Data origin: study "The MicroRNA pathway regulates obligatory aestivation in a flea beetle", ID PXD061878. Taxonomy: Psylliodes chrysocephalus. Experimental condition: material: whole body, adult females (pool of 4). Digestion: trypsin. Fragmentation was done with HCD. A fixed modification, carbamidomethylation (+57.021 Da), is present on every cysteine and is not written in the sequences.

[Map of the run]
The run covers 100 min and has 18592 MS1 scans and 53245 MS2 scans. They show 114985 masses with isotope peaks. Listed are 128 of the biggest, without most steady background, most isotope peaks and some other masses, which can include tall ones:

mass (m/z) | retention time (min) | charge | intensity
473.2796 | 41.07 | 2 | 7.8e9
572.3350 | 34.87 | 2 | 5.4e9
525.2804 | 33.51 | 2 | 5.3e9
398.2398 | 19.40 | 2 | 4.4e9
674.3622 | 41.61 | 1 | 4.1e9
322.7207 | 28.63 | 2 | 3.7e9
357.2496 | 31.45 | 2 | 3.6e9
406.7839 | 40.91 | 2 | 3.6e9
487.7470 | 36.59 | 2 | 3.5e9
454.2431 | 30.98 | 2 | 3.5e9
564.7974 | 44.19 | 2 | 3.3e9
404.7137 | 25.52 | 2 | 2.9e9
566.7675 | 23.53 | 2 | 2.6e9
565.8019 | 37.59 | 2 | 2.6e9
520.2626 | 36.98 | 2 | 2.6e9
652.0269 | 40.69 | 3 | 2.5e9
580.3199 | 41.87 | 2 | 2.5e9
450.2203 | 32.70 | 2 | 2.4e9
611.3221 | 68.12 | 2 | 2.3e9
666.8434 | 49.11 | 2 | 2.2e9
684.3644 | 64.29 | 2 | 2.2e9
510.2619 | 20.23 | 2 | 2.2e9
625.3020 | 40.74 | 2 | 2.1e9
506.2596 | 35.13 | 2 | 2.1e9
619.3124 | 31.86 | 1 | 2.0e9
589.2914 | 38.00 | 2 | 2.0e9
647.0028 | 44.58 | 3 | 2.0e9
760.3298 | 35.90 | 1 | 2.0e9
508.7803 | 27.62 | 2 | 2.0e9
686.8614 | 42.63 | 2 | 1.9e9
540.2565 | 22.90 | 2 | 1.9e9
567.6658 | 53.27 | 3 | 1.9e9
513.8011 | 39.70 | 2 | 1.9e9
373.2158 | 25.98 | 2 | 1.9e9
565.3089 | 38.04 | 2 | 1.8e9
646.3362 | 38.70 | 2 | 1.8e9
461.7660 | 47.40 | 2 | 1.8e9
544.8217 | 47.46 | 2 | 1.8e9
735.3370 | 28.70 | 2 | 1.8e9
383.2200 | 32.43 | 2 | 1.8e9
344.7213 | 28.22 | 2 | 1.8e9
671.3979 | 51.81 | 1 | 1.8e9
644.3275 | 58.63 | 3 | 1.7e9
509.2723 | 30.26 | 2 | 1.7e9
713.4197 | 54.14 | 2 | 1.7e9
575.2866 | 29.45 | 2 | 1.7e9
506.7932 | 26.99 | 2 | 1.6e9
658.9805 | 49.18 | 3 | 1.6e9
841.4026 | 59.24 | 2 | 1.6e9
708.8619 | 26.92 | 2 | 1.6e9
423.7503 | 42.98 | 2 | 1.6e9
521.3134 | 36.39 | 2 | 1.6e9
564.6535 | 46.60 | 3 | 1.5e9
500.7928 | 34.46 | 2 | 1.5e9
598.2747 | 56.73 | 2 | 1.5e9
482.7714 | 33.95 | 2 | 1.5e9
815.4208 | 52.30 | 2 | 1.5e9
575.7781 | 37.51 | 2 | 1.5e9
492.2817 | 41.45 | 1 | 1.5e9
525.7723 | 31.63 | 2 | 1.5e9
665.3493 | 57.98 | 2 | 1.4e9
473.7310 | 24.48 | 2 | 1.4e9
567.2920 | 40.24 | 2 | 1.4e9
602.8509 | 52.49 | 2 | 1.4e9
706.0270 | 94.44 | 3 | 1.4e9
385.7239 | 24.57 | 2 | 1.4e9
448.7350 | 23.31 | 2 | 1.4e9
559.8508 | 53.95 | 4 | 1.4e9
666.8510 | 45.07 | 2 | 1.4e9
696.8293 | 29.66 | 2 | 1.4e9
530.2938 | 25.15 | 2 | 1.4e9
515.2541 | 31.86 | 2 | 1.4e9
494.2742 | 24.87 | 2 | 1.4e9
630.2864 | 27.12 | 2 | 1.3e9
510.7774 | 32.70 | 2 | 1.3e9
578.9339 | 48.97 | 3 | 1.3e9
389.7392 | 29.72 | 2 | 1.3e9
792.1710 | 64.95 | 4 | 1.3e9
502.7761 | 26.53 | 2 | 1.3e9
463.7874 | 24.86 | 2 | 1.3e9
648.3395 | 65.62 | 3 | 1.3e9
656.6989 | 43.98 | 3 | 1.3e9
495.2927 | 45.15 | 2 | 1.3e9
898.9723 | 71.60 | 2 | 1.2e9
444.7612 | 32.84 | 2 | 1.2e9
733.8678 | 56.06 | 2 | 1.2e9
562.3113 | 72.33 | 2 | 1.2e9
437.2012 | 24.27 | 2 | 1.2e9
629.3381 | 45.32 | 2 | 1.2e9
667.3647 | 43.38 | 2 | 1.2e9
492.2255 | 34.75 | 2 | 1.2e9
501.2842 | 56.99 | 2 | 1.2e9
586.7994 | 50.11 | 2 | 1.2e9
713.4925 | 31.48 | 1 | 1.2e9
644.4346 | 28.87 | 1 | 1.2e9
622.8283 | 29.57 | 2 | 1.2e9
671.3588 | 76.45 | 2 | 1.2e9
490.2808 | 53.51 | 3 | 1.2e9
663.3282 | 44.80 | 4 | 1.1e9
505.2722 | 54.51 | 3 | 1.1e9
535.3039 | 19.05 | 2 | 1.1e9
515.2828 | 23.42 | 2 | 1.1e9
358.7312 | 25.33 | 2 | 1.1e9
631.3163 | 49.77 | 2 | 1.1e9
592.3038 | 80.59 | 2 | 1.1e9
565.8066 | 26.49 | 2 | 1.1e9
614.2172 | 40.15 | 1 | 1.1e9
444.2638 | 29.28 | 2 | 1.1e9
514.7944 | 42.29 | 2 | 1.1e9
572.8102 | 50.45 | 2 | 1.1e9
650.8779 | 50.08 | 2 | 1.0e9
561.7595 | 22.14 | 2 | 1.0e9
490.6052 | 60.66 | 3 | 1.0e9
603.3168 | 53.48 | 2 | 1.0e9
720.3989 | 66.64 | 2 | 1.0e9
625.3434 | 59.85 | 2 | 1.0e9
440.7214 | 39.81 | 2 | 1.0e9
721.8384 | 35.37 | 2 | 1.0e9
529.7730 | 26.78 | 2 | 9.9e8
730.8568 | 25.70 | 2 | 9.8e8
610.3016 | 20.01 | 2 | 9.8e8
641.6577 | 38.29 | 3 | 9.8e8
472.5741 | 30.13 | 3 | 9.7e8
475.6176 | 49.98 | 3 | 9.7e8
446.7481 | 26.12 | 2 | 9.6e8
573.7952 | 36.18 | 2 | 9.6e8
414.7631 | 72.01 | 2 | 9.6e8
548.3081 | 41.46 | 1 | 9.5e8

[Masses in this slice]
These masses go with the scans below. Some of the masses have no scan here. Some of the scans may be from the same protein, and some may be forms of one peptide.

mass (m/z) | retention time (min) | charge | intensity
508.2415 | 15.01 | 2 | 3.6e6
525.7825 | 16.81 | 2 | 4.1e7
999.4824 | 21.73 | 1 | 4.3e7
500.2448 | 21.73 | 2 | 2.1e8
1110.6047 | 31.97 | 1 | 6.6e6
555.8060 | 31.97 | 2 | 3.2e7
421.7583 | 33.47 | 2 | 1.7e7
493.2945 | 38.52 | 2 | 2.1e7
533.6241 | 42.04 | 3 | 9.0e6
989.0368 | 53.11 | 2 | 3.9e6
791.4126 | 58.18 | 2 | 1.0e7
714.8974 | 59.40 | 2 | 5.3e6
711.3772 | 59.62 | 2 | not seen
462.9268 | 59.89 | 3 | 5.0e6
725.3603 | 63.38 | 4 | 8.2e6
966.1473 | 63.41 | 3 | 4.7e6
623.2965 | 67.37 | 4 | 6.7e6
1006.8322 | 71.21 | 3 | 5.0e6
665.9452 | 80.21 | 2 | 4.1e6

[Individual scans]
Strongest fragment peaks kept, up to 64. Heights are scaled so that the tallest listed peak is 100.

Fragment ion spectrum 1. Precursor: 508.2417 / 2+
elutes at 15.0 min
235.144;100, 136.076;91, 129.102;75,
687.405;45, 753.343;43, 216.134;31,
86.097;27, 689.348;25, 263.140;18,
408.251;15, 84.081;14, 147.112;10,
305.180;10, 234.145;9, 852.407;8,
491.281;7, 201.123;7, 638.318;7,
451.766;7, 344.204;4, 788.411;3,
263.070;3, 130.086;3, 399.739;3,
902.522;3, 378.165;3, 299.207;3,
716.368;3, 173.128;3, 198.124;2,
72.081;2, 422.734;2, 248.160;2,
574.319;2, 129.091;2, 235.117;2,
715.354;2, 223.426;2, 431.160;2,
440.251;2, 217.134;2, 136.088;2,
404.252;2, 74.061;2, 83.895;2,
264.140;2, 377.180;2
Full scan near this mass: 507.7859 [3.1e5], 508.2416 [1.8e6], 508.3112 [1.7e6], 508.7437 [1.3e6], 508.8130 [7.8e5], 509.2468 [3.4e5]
Best hit: YVDM[Oxidation]SVASK
Reliability: 99%
Peaks accounted for: 72.081 is Imm-V | 84.081 is Imm-K-NH3 | 129.102 is y1-H2O | 130.086 is y1-NH3 | 136.076 is Imm-Y | 147.112 is y1 | 216.134 is y2-H2O | 234.145 is y2 | 235.144 is a2 | 263.070 is DM[Oxidation] internal | 263.140 is b2 | 305.180 is y3 | 377.180 is y7++ | 378.165 is b3 | 404.252 is y4 | 491.281 is y5 | 574.319 is y6-CH4SO | 638.318 is y6 | 689.348 is y7-CH4SO | 753.343 is y7 | 788.411 is y8-CH4SO | 852.407 is y8

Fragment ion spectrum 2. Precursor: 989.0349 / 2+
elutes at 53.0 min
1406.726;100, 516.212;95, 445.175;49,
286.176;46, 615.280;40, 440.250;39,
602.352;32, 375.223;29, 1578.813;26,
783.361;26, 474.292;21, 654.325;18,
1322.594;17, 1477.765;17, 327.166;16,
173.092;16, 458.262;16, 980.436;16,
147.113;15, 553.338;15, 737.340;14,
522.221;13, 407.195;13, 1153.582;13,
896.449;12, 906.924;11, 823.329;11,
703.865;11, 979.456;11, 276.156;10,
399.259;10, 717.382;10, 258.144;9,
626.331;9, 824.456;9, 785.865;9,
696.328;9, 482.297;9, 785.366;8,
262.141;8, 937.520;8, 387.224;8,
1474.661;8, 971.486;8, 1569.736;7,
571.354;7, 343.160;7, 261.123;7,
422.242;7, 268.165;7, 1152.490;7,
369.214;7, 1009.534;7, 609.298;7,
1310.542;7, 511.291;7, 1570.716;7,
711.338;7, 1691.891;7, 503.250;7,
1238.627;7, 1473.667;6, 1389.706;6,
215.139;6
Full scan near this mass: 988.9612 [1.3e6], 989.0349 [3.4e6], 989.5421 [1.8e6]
Best hit: TAIITAPATQLISSGQYNK
Reliability: 99%
Peaks accounted for: 147.113 is y1 | 173.092 is b2 | 268.165 is b3-H2O | 286.176 is b3 | 399.259 is b4 | 407.195 is y3-NH3 | 482.297 is b5-H2O | 553.338 is b6-H2O | 609.298 is y5 | 696.328 is y6 | 703.865 is y13++ | 783.361 is y7 | 896.449 is y8 | 1009.534 is y9 | 1238.627 is y11 | 1389.706 is y13-NH3 | 1406.726 is y13 | 1477.765 is y14 | 1578.813 is y15 | 1691.891 is y16

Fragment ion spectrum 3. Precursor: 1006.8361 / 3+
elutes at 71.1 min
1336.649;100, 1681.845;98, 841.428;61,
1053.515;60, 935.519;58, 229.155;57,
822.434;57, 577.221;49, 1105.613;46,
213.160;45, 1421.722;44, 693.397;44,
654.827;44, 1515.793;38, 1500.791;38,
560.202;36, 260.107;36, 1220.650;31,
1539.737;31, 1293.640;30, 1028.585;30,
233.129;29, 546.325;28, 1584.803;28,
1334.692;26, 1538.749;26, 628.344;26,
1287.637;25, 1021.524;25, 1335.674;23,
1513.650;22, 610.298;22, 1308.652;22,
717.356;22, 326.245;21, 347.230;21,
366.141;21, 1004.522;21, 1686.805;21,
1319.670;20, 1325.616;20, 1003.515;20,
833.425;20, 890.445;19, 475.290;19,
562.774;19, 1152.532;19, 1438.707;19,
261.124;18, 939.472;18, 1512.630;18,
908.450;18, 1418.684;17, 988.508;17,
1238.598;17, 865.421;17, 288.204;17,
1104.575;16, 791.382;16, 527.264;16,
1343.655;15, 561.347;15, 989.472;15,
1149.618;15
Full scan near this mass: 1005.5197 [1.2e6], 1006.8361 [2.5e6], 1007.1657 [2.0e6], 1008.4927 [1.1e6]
Best hit: AIMQSGTLHNPWPYSNDVALEFAQSIK via the M+1 peak
Reliability: 99%
Peaks accounted for: 233.129 is PY-CO internal | 260.107 is MQ internal | 261.124 is PY internal | 347.230 is y3 | 475.290 is y4 | 527.264 is b10++ | 546.325 is y5 | 693.397 is y6 | 717.356 is b13++ | 822.434 is y7 | 841.428 is y15++ | 935.519 is y8 | 939.472 is b9 | 1053.515 is b10 | 1105.613 is y10 | 1220.650 is y11 | 1287.637 is y23++ | 1308.652 is a12 | 1334.692 is y12 | 1336.649 is b12 | 1421.722 is y13 | 1584.803 is y14 | 1681.845 is y15

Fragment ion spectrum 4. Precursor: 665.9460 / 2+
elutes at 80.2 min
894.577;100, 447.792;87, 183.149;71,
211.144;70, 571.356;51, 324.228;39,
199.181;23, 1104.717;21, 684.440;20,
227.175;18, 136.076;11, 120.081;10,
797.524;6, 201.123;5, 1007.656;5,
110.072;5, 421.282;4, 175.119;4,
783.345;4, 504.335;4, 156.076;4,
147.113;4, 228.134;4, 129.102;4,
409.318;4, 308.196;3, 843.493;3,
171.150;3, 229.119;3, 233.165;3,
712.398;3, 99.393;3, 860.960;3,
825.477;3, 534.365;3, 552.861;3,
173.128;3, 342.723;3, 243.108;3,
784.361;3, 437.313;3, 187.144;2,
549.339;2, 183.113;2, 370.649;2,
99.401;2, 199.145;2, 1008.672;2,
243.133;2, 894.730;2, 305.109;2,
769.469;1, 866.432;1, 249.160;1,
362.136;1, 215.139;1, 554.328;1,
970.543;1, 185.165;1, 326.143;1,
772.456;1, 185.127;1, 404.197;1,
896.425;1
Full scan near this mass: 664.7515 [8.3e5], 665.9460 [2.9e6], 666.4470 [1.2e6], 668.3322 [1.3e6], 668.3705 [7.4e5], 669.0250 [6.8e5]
Best hit: LLPLPIIPISVR
Reliability: 99%
Peaks accounted for: 173.128 is IS-CO internal | 175.119 is y1 | 183.113 is IS-H2O internal | 183.149 is LP-CO internal | 199.181 is a2 | 201.123 is IS internal | 211.144 is LP internal | 227.175 is b2 | 308.196 is PLP internal | 324.228 is b3 | 342.723 is y6++ | 409.318 is a4 | 421.282 is LPLP internal | 437.313 is b4 | 447.792 is y8++ | 504.335 is y9++ | 534.365 is b5 | 552.861 is y10++ | 554.328 is y5-NH3 | 571.356 is y5 | 684.440 is y6 | 797.524 is y7 | 894.577 is y8 | 1007.656 is y9 | 1104.717 is y10

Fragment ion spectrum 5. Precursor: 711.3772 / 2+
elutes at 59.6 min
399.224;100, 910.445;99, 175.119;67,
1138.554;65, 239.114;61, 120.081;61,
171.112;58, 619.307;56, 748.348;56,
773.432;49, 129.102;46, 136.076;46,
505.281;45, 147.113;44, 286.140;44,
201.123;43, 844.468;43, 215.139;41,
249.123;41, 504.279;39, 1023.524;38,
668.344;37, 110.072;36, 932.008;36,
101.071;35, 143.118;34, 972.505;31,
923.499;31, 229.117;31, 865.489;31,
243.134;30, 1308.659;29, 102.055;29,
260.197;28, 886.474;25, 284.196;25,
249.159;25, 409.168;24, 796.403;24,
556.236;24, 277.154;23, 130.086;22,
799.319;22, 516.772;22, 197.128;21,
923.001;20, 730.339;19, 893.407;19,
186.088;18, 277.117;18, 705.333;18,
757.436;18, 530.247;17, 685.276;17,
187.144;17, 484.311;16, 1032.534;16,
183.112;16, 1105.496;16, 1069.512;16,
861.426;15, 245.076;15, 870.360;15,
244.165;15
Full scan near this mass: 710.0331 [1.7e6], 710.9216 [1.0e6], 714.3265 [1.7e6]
Best hit: LGLDINQYNMLK
Reliability: 99%
Peaks accounted for: 101.071 is Imm-Q | 129.102 is y1-H2O | 130.086 is y1-NH3 | 136.076 is Imm-Y | 143.118 is a2 | 147.113 is y1 | 171.112 is b2 | 260.197 is y2 | 284.196 is b3 | 286.140 is GLD internal | 399.224 is b4 | 505.281 is y4 | 668.344 is y5 | 796.403 is y6 | 910.445 is y7 | 1023.524 is y8 | 1138.554 is y9 | 1308.659 is y11

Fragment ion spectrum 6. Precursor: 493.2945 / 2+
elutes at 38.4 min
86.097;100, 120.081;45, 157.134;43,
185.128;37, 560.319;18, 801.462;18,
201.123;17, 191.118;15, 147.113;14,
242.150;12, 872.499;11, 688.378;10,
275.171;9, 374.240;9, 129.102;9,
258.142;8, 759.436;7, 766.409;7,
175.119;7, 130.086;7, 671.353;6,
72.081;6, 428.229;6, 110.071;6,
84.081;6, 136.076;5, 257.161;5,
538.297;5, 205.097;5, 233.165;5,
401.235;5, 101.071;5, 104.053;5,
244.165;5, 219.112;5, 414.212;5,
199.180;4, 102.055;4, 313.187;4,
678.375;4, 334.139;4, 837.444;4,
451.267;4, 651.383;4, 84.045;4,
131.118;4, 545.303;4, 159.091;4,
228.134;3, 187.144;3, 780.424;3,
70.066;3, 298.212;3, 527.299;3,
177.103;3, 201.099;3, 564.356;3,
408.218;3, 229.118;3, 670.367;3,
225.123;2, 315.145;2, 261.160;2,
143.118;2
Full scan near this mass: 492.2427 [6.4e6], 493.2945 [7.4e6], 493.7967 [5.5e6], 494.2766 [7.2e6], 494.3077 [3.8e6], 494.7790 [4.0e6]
Best hit: LALQWVQK
Reliability: 99%
Peaks accounted for: 72.081 is Imm-V | 84.045 is Imm-Q-NH3 | 84.081 is Imm-K-NH3 | 86.097 is Imm-L/I | 101.071 is Imm-Q | 129.102 is y1-H2O | 130.086 is y1-NH3 | 147.113 is y1 | 157.134 is a2 | 159.091 is Imm-W | 185.128 is b2 | 228.134 is VQ internal | 242.150 is LQ internal | 257.161 is y2-H2O | 258.142 is y2-NH3 | 275.171 is y2 | 298.212 is b3 | 313.187 is ALQ internal | 315.145 is QW internal | 374.240 is y3 | 401.235 is y6++ | 414.212 is QWV internal | 428.229 is LQW internal | 527.299 is LQWV internal | 560.319 is y4 | 671.353 is y5-NH3 | 688.378 is y5 | 801.462 is y6 | 872.499 is y7

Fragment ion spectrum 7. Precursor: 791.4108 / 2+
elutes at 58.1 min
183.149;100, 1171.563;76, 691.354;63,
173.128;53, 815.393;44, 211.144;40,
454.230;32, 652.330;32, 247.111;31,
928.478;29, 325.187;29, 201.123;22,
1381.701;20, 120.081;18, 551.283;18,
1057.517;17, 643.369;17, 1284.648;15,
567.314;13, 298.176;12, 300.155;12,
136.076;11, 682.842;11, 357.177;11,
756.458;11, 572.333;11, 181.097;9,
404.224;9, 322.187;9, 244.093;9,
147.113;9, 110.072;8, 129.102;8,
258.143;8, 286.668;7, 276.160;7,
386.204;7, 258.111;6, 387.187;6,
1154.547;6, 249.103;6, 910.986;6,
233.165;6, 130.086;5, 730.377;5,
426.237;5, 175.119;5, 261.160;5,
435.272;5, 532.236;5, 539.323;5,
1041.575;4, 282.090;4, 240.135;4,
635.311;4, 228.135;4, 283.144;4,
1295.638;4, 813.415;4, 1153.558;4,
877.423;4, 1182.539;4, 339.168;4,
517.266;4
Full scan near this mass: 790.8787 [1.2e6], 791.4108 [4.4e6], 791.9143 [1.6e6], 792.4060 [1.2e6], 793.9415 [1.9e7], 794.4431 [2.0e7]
Best hit: SLPINELYTFQEK
Reliability: 99%
Peaks accounted for: 120.081 is Imm-F | 129.102 is y1-H2O | 130.086 is y1-NH3 | 136.076 is Imm-Y | 147.113 is y1 | 173.128 is a2 | 183.149 is LP-CO internal | 201.123 is b2 | 211.144 is LP internal | 228.135 is IN internal | 244.093 is NE internal | 258.143 is y2-H2O | 298.176 is b3 | 325.187 is PIN internal | 339.168 is INE-H2O internal | 357.177 is INE internal | 386.204 is y3-H2O | 387.187 is y3-NH3 | 454.230 is PINE internal | 551.283 is y4 | 567.314 is PINEL internal | 652.330 is y5 | 682.842 is y11-NH3++ | 691.354 is y11++ | 730.377 is PINELY internal | 815.393 is y6 | 928.478 is y7 | 1057.517 is y8 | 1153.558 is y9-H2O | 1154.547 is y9-NH3 | 1171.563 is y9 | 1284.648 is y10 | 1381.701 is y11

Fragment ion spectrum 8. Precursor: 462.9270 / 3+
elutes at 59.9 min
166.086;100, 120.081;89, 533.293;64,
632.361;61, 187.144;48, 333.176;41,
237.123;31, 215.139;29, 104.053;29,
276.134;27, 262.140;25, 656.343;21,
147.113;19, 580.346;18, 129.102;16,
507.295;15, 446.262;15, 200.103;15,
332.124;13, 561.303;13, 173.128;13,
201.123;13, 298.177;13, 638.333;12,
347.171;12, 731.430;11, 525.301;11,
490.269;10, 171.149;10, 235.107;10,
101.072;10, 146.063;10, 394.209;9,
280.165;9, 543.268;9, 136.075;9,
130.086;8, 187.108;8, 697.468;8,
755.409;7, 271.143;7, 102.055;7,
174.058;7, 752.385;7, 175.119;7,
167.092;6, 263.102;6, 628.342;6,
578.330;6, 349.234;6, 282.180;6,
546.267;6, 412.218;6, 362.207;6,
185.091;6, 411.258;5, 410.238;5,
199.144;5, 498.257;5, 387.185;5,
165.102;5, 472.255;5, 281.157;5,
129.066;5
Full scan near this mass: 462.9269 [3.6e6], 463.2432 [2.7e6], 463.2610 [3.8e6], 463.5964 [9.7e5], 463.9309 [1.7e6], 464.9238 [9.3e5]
Best hit: PSIIGGMVVSIADK
Reliability: 99%
Peaks accounted for: 104.053 is Imm-M | 129.102 is y1-H2O | 130.086 is y1-NH3 | 147.113 is y1 | 167.092 is y3++ | 185.091 is b2 | 262.140 is y2 | 280.165 is b3-H2O | 298.177 is b3 | 333.176 is y3 | 387.185 is SIAD internal | 411.258 is b4 | 446.262 is y4 | 507.295 is b6-H2O | 525.301 is b6 | 533.293 is y5 | 632.361 is y6 | 638.333 is b7-H2O | 656.343 is b7 | 731.430 is y7 | 755.409 is b8

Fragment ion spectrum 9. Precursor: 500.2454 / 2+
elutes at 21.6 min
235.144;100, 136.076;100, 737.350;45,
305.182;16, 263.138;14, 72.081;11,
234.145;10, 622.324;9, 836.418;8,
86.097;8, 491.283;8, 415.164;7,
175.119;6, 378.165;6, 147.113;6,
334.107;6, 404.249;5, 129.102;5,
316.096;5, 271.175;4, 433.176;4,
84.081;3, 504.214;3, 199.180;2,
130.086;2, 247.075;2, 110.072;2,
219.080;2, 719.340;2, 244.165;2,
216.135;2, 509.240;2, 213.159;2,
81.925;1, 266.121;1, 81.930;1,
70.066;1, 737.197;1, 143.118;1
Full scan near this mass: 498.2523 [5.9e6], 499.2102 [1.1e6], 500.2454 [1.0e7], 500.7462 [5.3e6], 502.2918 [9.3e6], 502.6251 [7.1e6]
Relative to scan 1, this peptide measures about 15.99 Da lighter. Recurring here: scan 1's b2, b3, y1, y2, y3, y4 and y5. Moved by the same mass: scan 1's y6 to 622.324, y7 to 737.350, y8 to 836.418.
Best hit: YVDMSVASK
Reliability: 99%
Peaks accounted for: 72.081 is Imm-V | 84.081 is Imm-K-NH3 | 129.102 is y1-H2O | 130.086 is y1-NH3 | 136.076 is Imm-Y | 147.113 is y1 | 216.135 is y2-H2O | 219.080 is MS internal | 234.145 is y2 | 235.144 is a2 | 247.075 is DM internal | 263.138 is b2 | 305.182 is y3 | 316.096 is DMS-H2O internal | 334.107 is DMS internal | 378.165 is b3 | 404.249 is y4 | 433.176 is VDMS internal | 491.283 is y5 | 622.324 is y6 | 719.340 is y7-H2O | 737.350 is y7 | 836.418 is y8

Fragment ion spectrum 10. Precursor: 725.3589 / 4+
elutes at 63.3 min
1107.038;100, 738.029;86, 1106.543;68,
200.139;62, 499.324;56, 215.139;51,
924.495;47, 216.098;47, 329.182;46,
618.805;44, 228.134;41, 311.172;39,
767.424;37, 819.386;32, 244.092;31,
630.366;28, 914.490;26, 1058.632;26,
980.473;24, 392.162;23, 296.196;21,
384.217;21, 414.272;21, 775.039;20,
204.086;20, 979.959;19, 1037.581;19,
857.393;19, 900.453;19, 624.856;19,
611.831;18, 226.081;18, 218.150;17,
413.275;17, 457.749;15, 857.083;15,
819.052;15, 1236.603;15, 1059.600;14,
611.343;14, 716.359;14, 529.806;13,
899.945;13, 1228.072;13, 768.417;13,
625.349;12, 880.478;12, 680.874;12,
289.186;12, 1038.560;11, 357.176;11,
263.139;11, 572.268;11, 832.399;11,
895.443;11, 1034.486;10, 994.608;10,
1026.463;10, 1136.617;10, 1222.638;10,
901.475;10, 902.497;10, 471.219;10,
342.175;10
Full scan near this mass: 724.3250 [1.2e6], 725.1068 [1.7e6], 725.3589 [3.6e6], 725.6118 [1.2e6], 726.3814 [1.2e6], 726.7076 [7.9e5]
Best hit: ITNINEPGVCHADDLGYLFHMPLAAK via the M+2 peak
Reliability: 95%
Peaks accounted for: 200.139 is y2-H2O | 215.139 is b2 | 218.150 is y2 | 289.186 is y3 | 311.172 is b3-H2O | 329.182 is b3 | 342.175 is NIN internal | 357.176 is INE internal | 384.217 is y7++ | 457.749 is y8++ | 471.219 is NINE internal | 499.324 is y5 | 630.366 is y6 | 680.874 is y12++ | 738.029 is y20+++ | 767.424 is y7 | 819.052 is y22+++ | 819.386 is y22+++ isotope | 832.399 is b22+++ | 899.945 is y16++ | 900.453 is y16++ isotope | 914.490 is y8 | 979.959 is y17++ | 1106.543 is y20++ | 1107.038 is y20++ isotope | 1228.072 is y22++

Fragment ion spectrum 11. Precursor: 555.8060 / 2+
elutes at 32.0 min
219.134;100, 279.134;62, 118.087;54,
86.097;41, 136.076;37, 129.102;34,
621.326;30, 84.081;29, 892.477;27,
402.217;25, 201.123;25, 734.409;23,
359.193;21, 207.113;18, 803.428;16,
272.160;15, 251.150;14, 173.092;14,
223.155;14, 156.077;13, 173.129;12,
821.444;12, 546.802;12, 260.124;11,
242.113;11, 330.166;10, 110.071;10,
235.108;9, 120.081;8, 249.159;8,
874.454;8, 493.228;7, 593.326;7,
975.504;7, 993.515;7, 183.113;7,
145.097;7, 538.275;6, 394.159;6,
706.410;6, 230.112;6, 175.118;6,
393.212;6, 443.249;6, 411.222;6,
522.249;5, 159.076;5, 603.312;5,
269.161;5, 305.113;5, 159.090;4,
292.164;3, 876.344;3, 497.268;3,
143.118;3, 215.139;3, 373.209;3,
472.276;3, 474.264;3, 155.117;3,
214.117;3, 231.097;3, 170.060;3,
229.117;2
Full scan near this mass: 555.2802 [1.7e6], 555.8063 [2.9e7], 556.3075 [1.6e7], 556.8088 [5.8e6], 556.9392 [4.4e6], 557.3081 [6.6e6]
Best hit: KYTEVISATV
Reliability: 99%
Peaks accounted for: 84.081 is Imm-K-NH3 | 86.097 is Imm-L/I | 118.087 is y1 | 136.076 is Imm-Y | 145.097 is AT-CO internal | 159.076 is SA internal | 173.092 is AT internal | 201.123 is y2-H2O | 219.134 is y2 | 229.117 is EV internal | 231.097 is TE internal | 242.113 is SAT-H2O internal | 260.124 is SAT internal | 272.160 is y3-H2O | 292.164 is b2 | 330.166 is TEV internal | 359.193 is y4-H2O | 373.209 is ISAT internal | 393.212 is b3 | 394.159 is YTE internal | 402.217 is b7-H2O++ | 411.222 is b7++ | 443.249 is TEVI internal | 472.276 is y5-H2O | 493.228 is YTEV internal | 497.268 is b9++ | 522.249 is b4 | 546.802 is p-H2O++ | 593.326 is a5 | 603.312 is b5-H2O | 621.326 is b5 | 706.410 is a6 | 734.409 is b6 | 803.428 is b7-H2O | 821.444 is b7 | 874.454 is b8-H2O | 892.477 is b8 | 975.504 is b9-H2O | 993.515 is b9

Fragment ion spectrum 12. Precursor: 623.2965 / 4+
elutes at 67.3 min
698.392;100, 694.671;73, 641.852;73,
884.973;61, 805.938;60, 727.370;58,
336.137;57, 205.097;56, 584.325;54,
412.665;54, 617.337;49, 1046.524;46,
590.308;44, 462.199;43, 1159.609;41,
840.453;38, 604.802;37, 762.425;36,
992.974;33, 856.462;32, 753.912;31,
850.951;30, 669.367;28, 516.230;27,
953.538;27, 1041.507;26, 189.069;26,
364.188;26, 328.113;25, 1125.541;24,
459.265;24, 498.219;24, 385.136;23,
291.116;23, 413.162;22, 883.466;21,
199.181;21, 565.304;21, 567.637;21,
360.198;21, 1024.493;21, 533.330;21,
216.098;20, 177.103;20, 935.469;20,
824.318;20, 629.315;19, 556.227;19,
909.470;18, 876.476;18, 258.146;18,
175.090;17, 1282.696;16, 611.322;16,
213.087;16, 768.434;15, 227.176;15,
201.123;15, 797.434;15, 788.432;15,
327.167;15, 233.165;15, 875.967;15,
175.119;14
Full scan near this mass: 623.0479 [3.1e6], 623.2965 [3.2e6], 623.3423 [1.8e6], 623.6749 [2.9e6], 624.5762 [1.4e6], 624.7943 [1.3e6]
Best hit: FGMAPDDLDMHVIYDVSHNIAK via the M+2 peak
Reliability: 90%
Peaks accounted for: 177.103 is a2 | 201.123 is y2-NH3 | 205.097 is b2 | 328.113 is PDD internal | 336.137 is b3 | 556.227 is PDDLD internal | 565.304 is y5-NH3 | 669.367 is y6 | 694.671 is y18+++ | 768.434 is y7 | 883.466 is y8 | 935.469 is y16++ | 992.974 is y17++ | 1041.507 is y18++ | 1046.524 is y9 | 1159.609 is y10

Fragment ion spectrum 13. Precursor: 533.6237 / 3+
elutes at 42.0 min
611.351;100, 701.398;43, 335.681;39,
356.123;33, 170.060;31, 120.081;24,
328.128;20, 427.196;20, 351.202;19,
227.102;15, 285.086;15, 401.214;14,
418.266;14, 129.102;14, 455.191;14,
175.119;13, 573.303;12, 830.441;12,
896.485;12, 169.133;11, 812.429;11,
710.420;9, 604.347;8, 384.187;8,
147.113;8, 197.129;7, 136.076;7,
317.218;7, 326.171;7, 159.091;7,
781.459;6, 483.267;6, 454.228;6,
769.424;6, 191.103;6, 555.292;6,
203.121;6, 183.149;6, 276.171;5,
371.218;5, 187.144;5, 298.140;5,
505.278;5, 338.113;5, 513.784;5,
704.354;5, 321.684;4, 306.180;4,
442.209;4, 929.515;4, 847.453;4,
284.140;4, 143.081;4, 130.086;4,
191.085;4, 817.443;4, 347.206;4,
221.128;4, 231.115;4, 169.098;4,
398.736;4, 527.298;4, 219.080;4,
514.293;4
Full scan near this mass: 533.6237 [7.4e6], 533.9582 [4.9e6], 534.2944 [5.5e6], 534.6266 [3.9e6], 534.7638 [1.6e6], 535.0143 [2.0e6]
Best hit: FKAPEPVEPWTGIK
Reliability: 99%
Peaks accounted for: 120.081 is Imm-F | 129.102 is y1-H2O | 130.086 is y1-NH3 | 147.113 is y1 | 159.091 is Imm-W | 276.171 is b2 | 298.140 is APE internal | 317.218 is y3 | 326.171 is EPV internal | 335.681 is b6++ | 347.206 is b3 | 351.202 is y6++ | 418.266 is y4 | 442.209 is PWTG internal | 513.784 is y9++ | 555.292 is b5-H2O | 573.303 is b5 | 604.347 is y5 | 701.398 is y6 | 769.424 is b7 | 812.429 is y7-H2O | 830.441 is y7 | 929.515 is y8

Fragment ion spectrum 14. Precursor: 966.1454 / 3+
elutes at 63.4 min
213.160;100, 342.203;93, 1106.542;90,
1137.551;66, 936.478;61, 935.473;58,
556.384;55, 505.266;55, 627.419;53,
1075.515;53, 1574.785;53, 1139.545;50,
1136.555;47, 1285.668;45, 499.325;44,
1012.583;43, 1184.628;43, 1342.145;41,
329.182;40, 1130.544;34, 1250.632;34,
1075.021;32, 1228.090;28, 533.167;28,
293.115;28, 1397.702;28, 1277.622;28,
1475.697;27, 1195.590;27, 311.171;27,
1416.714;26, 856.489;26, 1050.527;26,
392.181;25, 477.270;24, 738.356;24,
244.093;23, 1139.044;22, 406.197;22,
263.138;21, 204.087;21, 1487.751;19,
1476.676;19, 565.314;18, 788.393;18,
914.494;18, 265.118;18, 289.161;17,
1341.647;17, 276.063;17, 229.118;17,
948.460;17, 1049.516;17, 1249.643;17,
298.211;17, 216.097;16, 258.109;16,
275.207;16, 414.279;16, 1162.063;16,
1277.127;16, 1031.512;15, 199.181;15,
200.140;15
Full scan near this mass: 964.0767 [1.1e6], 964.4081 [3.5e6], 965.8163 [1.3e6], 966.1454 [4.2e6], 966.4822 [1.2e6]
Best hit: ITNINEPGVCHADDLGYLFHMPLAAK
Reliability: 60%
Peaks accounted for: 200.140 is y2-H2O | 311.171 is b3-H2O | 329.182 is b3 | 499.325 is y5 | 914.494 is y8 | 1106.542 is y20++ | 1162.063 is y21-H2O++ | 1228.090 is y22++ | 1341.647 is y24++ | 1342.145 is y24++ isotope

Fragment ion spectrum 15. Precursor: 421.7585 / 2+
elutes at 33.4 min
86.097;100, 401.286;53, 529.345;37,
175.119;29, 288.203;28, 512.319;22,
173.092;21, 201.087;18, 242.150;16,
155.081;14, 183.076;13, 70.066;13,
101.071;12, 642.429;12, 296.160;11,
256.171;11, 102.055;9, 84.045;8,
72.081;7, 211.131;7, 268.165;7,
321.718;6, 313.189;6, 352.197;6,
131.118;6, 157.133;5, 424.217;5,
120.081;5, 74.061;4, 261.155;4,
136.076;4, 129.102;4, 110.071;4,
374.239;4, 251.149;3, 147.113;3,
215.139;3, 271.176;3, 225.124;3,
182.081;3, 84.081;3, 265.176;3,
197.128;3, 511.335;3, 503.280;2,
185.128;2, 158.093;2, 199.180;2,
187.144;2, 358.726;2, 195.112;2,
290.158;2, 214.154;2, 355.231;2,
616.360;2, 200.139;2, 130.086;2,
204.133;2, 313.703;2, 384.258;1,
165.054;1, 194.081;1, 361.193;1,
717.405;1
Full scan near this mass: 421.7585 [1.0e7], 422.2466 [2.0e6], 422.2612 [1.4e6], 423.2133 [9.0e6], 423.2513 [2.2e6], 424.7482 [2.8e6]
Best hit: EALQLLR
Reliability: 99%
Peaks accounted for: 84.045 is Imm-E-H2O | 86.097 is Imm-L/I | 101.071 is Imm-Q | 102.055 is a1 | 157.133 is AL-CO internal | 158.093 is y1-NH3 | 173.092 is a2 | 175.119 is y1 | 183.076 is b2-H2O | 185.128 is AL internal | 201.087 is b2 | 214.154 is LQ-CO internal | 242.150 is LQ internal | 265.176 is y4++ | 271.176 is y2-NH3 | 288.203 is y2 | 296.160 is b3-H2O | 313.189 is ALQ internal | 321.718 is y5++ | 355.231 is LQL internal | 384.258 is y3-NH3 | 401.286 is y3 | 424.217 is b4-H2O | 511.335 is y4-H2O | 512.319 is y4-NH3 | 529.345 is y4 | 642.429 is y5

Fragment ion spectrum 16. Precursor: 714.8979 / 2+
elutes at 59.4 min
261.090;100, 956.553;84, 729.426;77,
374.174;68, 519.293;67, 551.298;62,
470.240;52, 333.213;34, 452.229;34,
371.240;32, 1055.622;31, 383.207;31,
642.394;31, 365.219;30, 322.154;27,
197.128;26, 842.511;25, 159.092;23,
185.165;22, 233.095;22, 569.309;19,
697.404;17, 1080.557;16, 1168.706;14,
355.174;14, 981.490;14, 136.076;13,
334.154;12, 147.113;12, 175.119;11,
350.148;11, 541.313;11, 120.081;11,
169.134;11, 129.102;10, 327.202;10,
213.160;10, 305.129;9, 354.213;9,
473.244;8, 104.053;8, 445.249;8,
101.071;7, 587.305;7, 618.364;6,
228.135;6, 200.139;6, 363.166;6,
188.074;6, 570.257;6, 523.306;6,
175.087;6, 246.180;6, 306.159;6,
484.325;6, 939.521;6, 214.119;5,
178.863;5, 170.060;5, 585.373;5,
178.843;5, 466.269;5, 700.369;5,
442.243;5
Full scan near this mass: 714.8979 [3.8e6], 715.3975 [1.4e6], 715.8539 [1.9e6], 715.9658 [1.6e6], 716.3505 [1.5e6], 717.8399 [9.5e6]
Best hit: MELVNLSGTIPVR
Reliability: 99%
Peaks accounted for: 104.053 is Imm-M | 169.134 is PV-CO internal | 175.119 is y1 | 185.165 is LV-CO internal | 197.128 is PV internal | 200.139 is NL-CO internal | 213.160 is LV internal | 214.119 is VN internal | 228.135 is NL internal | 233.095 is a2 | 261.090 is b2 | 327.202 is LVN internal | 354.213 is y3-NH3 | 365.219 is y7++ | 371.240 is y3 | 374.174 is b3 | 445.249 is a4 | 473.244 is b4 | 484.325 is y4 | 570.257 is b5-NH3 | 585.373 is y5 | 642.394 is y6 | 700.369 is b6 | 729.426 is y7 | 842.511 is y8 | 939.521 is y9-NH3 | 956.553 is y9 | 1055.622 is y10 | 1168.706 is y11

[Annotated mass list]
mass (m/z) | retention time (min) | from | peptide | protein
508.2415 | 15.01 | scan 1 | YVDM[Oxidation]SVASK | Oligomycin sensitivity conferral protein (A0A9P0CPJ2)
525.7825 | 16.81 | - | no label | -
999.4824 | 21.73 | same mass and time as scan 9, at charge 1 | YVDMSVASK | Oligomycin sensitivity conferral protein (A0A9P0CPJ2)
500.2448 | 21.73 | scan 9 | YVDMSVASK | Oligomycin sensitivity conferral protein (A0A9P0CPJ2)
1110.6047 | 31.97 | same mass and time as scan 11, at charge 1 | KYTEVISATV | Oligomycin sensitivity conferral protein (A0A9P0CPJ2)
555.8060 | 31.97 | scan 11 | KYTEVISATV | Oligomycin sensitivity conferral protein (A0A9P0CPJ2)
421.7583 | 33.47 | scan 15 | EALQLLR | Carboxylesterase type B domain-containing protein (A0A9P0D7M9)
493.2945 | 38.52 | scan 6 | LALQWVQK | Carboxylesterase type B domain-containing protein (A0A9P0D7M9)
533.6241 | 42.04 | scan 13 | FKAPEPVEPWTGIK | Carboxylesterase type B domain-containing protein (A0A9P0D7M9)
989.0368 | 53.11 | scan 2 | TAIITAPATQLISSGQYNK | Carboxylesterase type B domain-containing protein (A0A9P0D7M9)
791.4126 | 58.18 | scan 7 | SLPINELYTFQEK | Carboxylesterase type B domain-containing protein (A0A9P0D7M9)
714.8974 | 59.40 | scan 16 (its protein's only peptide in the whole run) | MELVNLSGTIPVR | Tumor susceptibility gene 101 protein (A0A9P0DA44) (rests on one peptide)
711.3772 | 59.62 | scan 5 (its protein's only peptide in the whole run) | LGLDINQYNMLK | Calcium uniporter protein (A0A9P0G3X5) (rests on one peptide)
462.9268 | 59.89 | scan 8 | PSIIGGMVVSIADK | Oligomycin sensitivity conferral protein (A0A9P0CPJ2)
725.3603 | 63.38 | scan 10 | ITNINEPGVCHADDLGYLFHMPLAAK via the M+2 peak | Carboxylesterase type B domain-containing protein (A0A9P0D7M9)
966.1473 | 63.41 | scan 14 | ITNINEPGVCHADDLGYLFHMPLAAK (uncertain) | Carboxylesterase type B domain-containing protein (A0A9P0D7M9), if the peptide is right
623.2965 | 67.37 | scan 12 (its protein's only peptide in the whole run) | FGMAPDDLDMHVIYDVSHNIAK via the M+2 peak | RNA-splicing ligase RtcB homolog (A0A9P0CDR0) (rests on one peptide)
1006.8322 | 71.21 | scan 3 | AIMQSGTLHNPWPYSNDVALEFAQSIK via the M+1 peak | Carboxylesterase type B domain-containing protein (A0A9P0D7M9)
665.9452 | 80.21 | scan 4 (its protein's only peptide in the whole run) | LLPLPIIPISVR | DUF4770 domain-containing protein (A0A9P0G487) (rests on one peptide)

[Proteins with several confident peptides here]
- Scans 1, 8, 9 and 11: 3 peptides of Oligomycin sensitivity conferral protein (PSYICH_LOCUS4849, A0A9P0CPJ2). These scans cover residues 175-197 and 200-209 of its 209 residues.
- Scans 2, 3, 6, 7, 10, 13 and 15: 7 peptides of Carboxylesterase type B domain-containing protein (PSYICH_LOCUS13980, A0A9P0D7M9). These scans cover residues 69-82, 192-199, 239-265, 273-292, 313-331 and 448-473 of its 557 residues. Scan 14 may belong here too.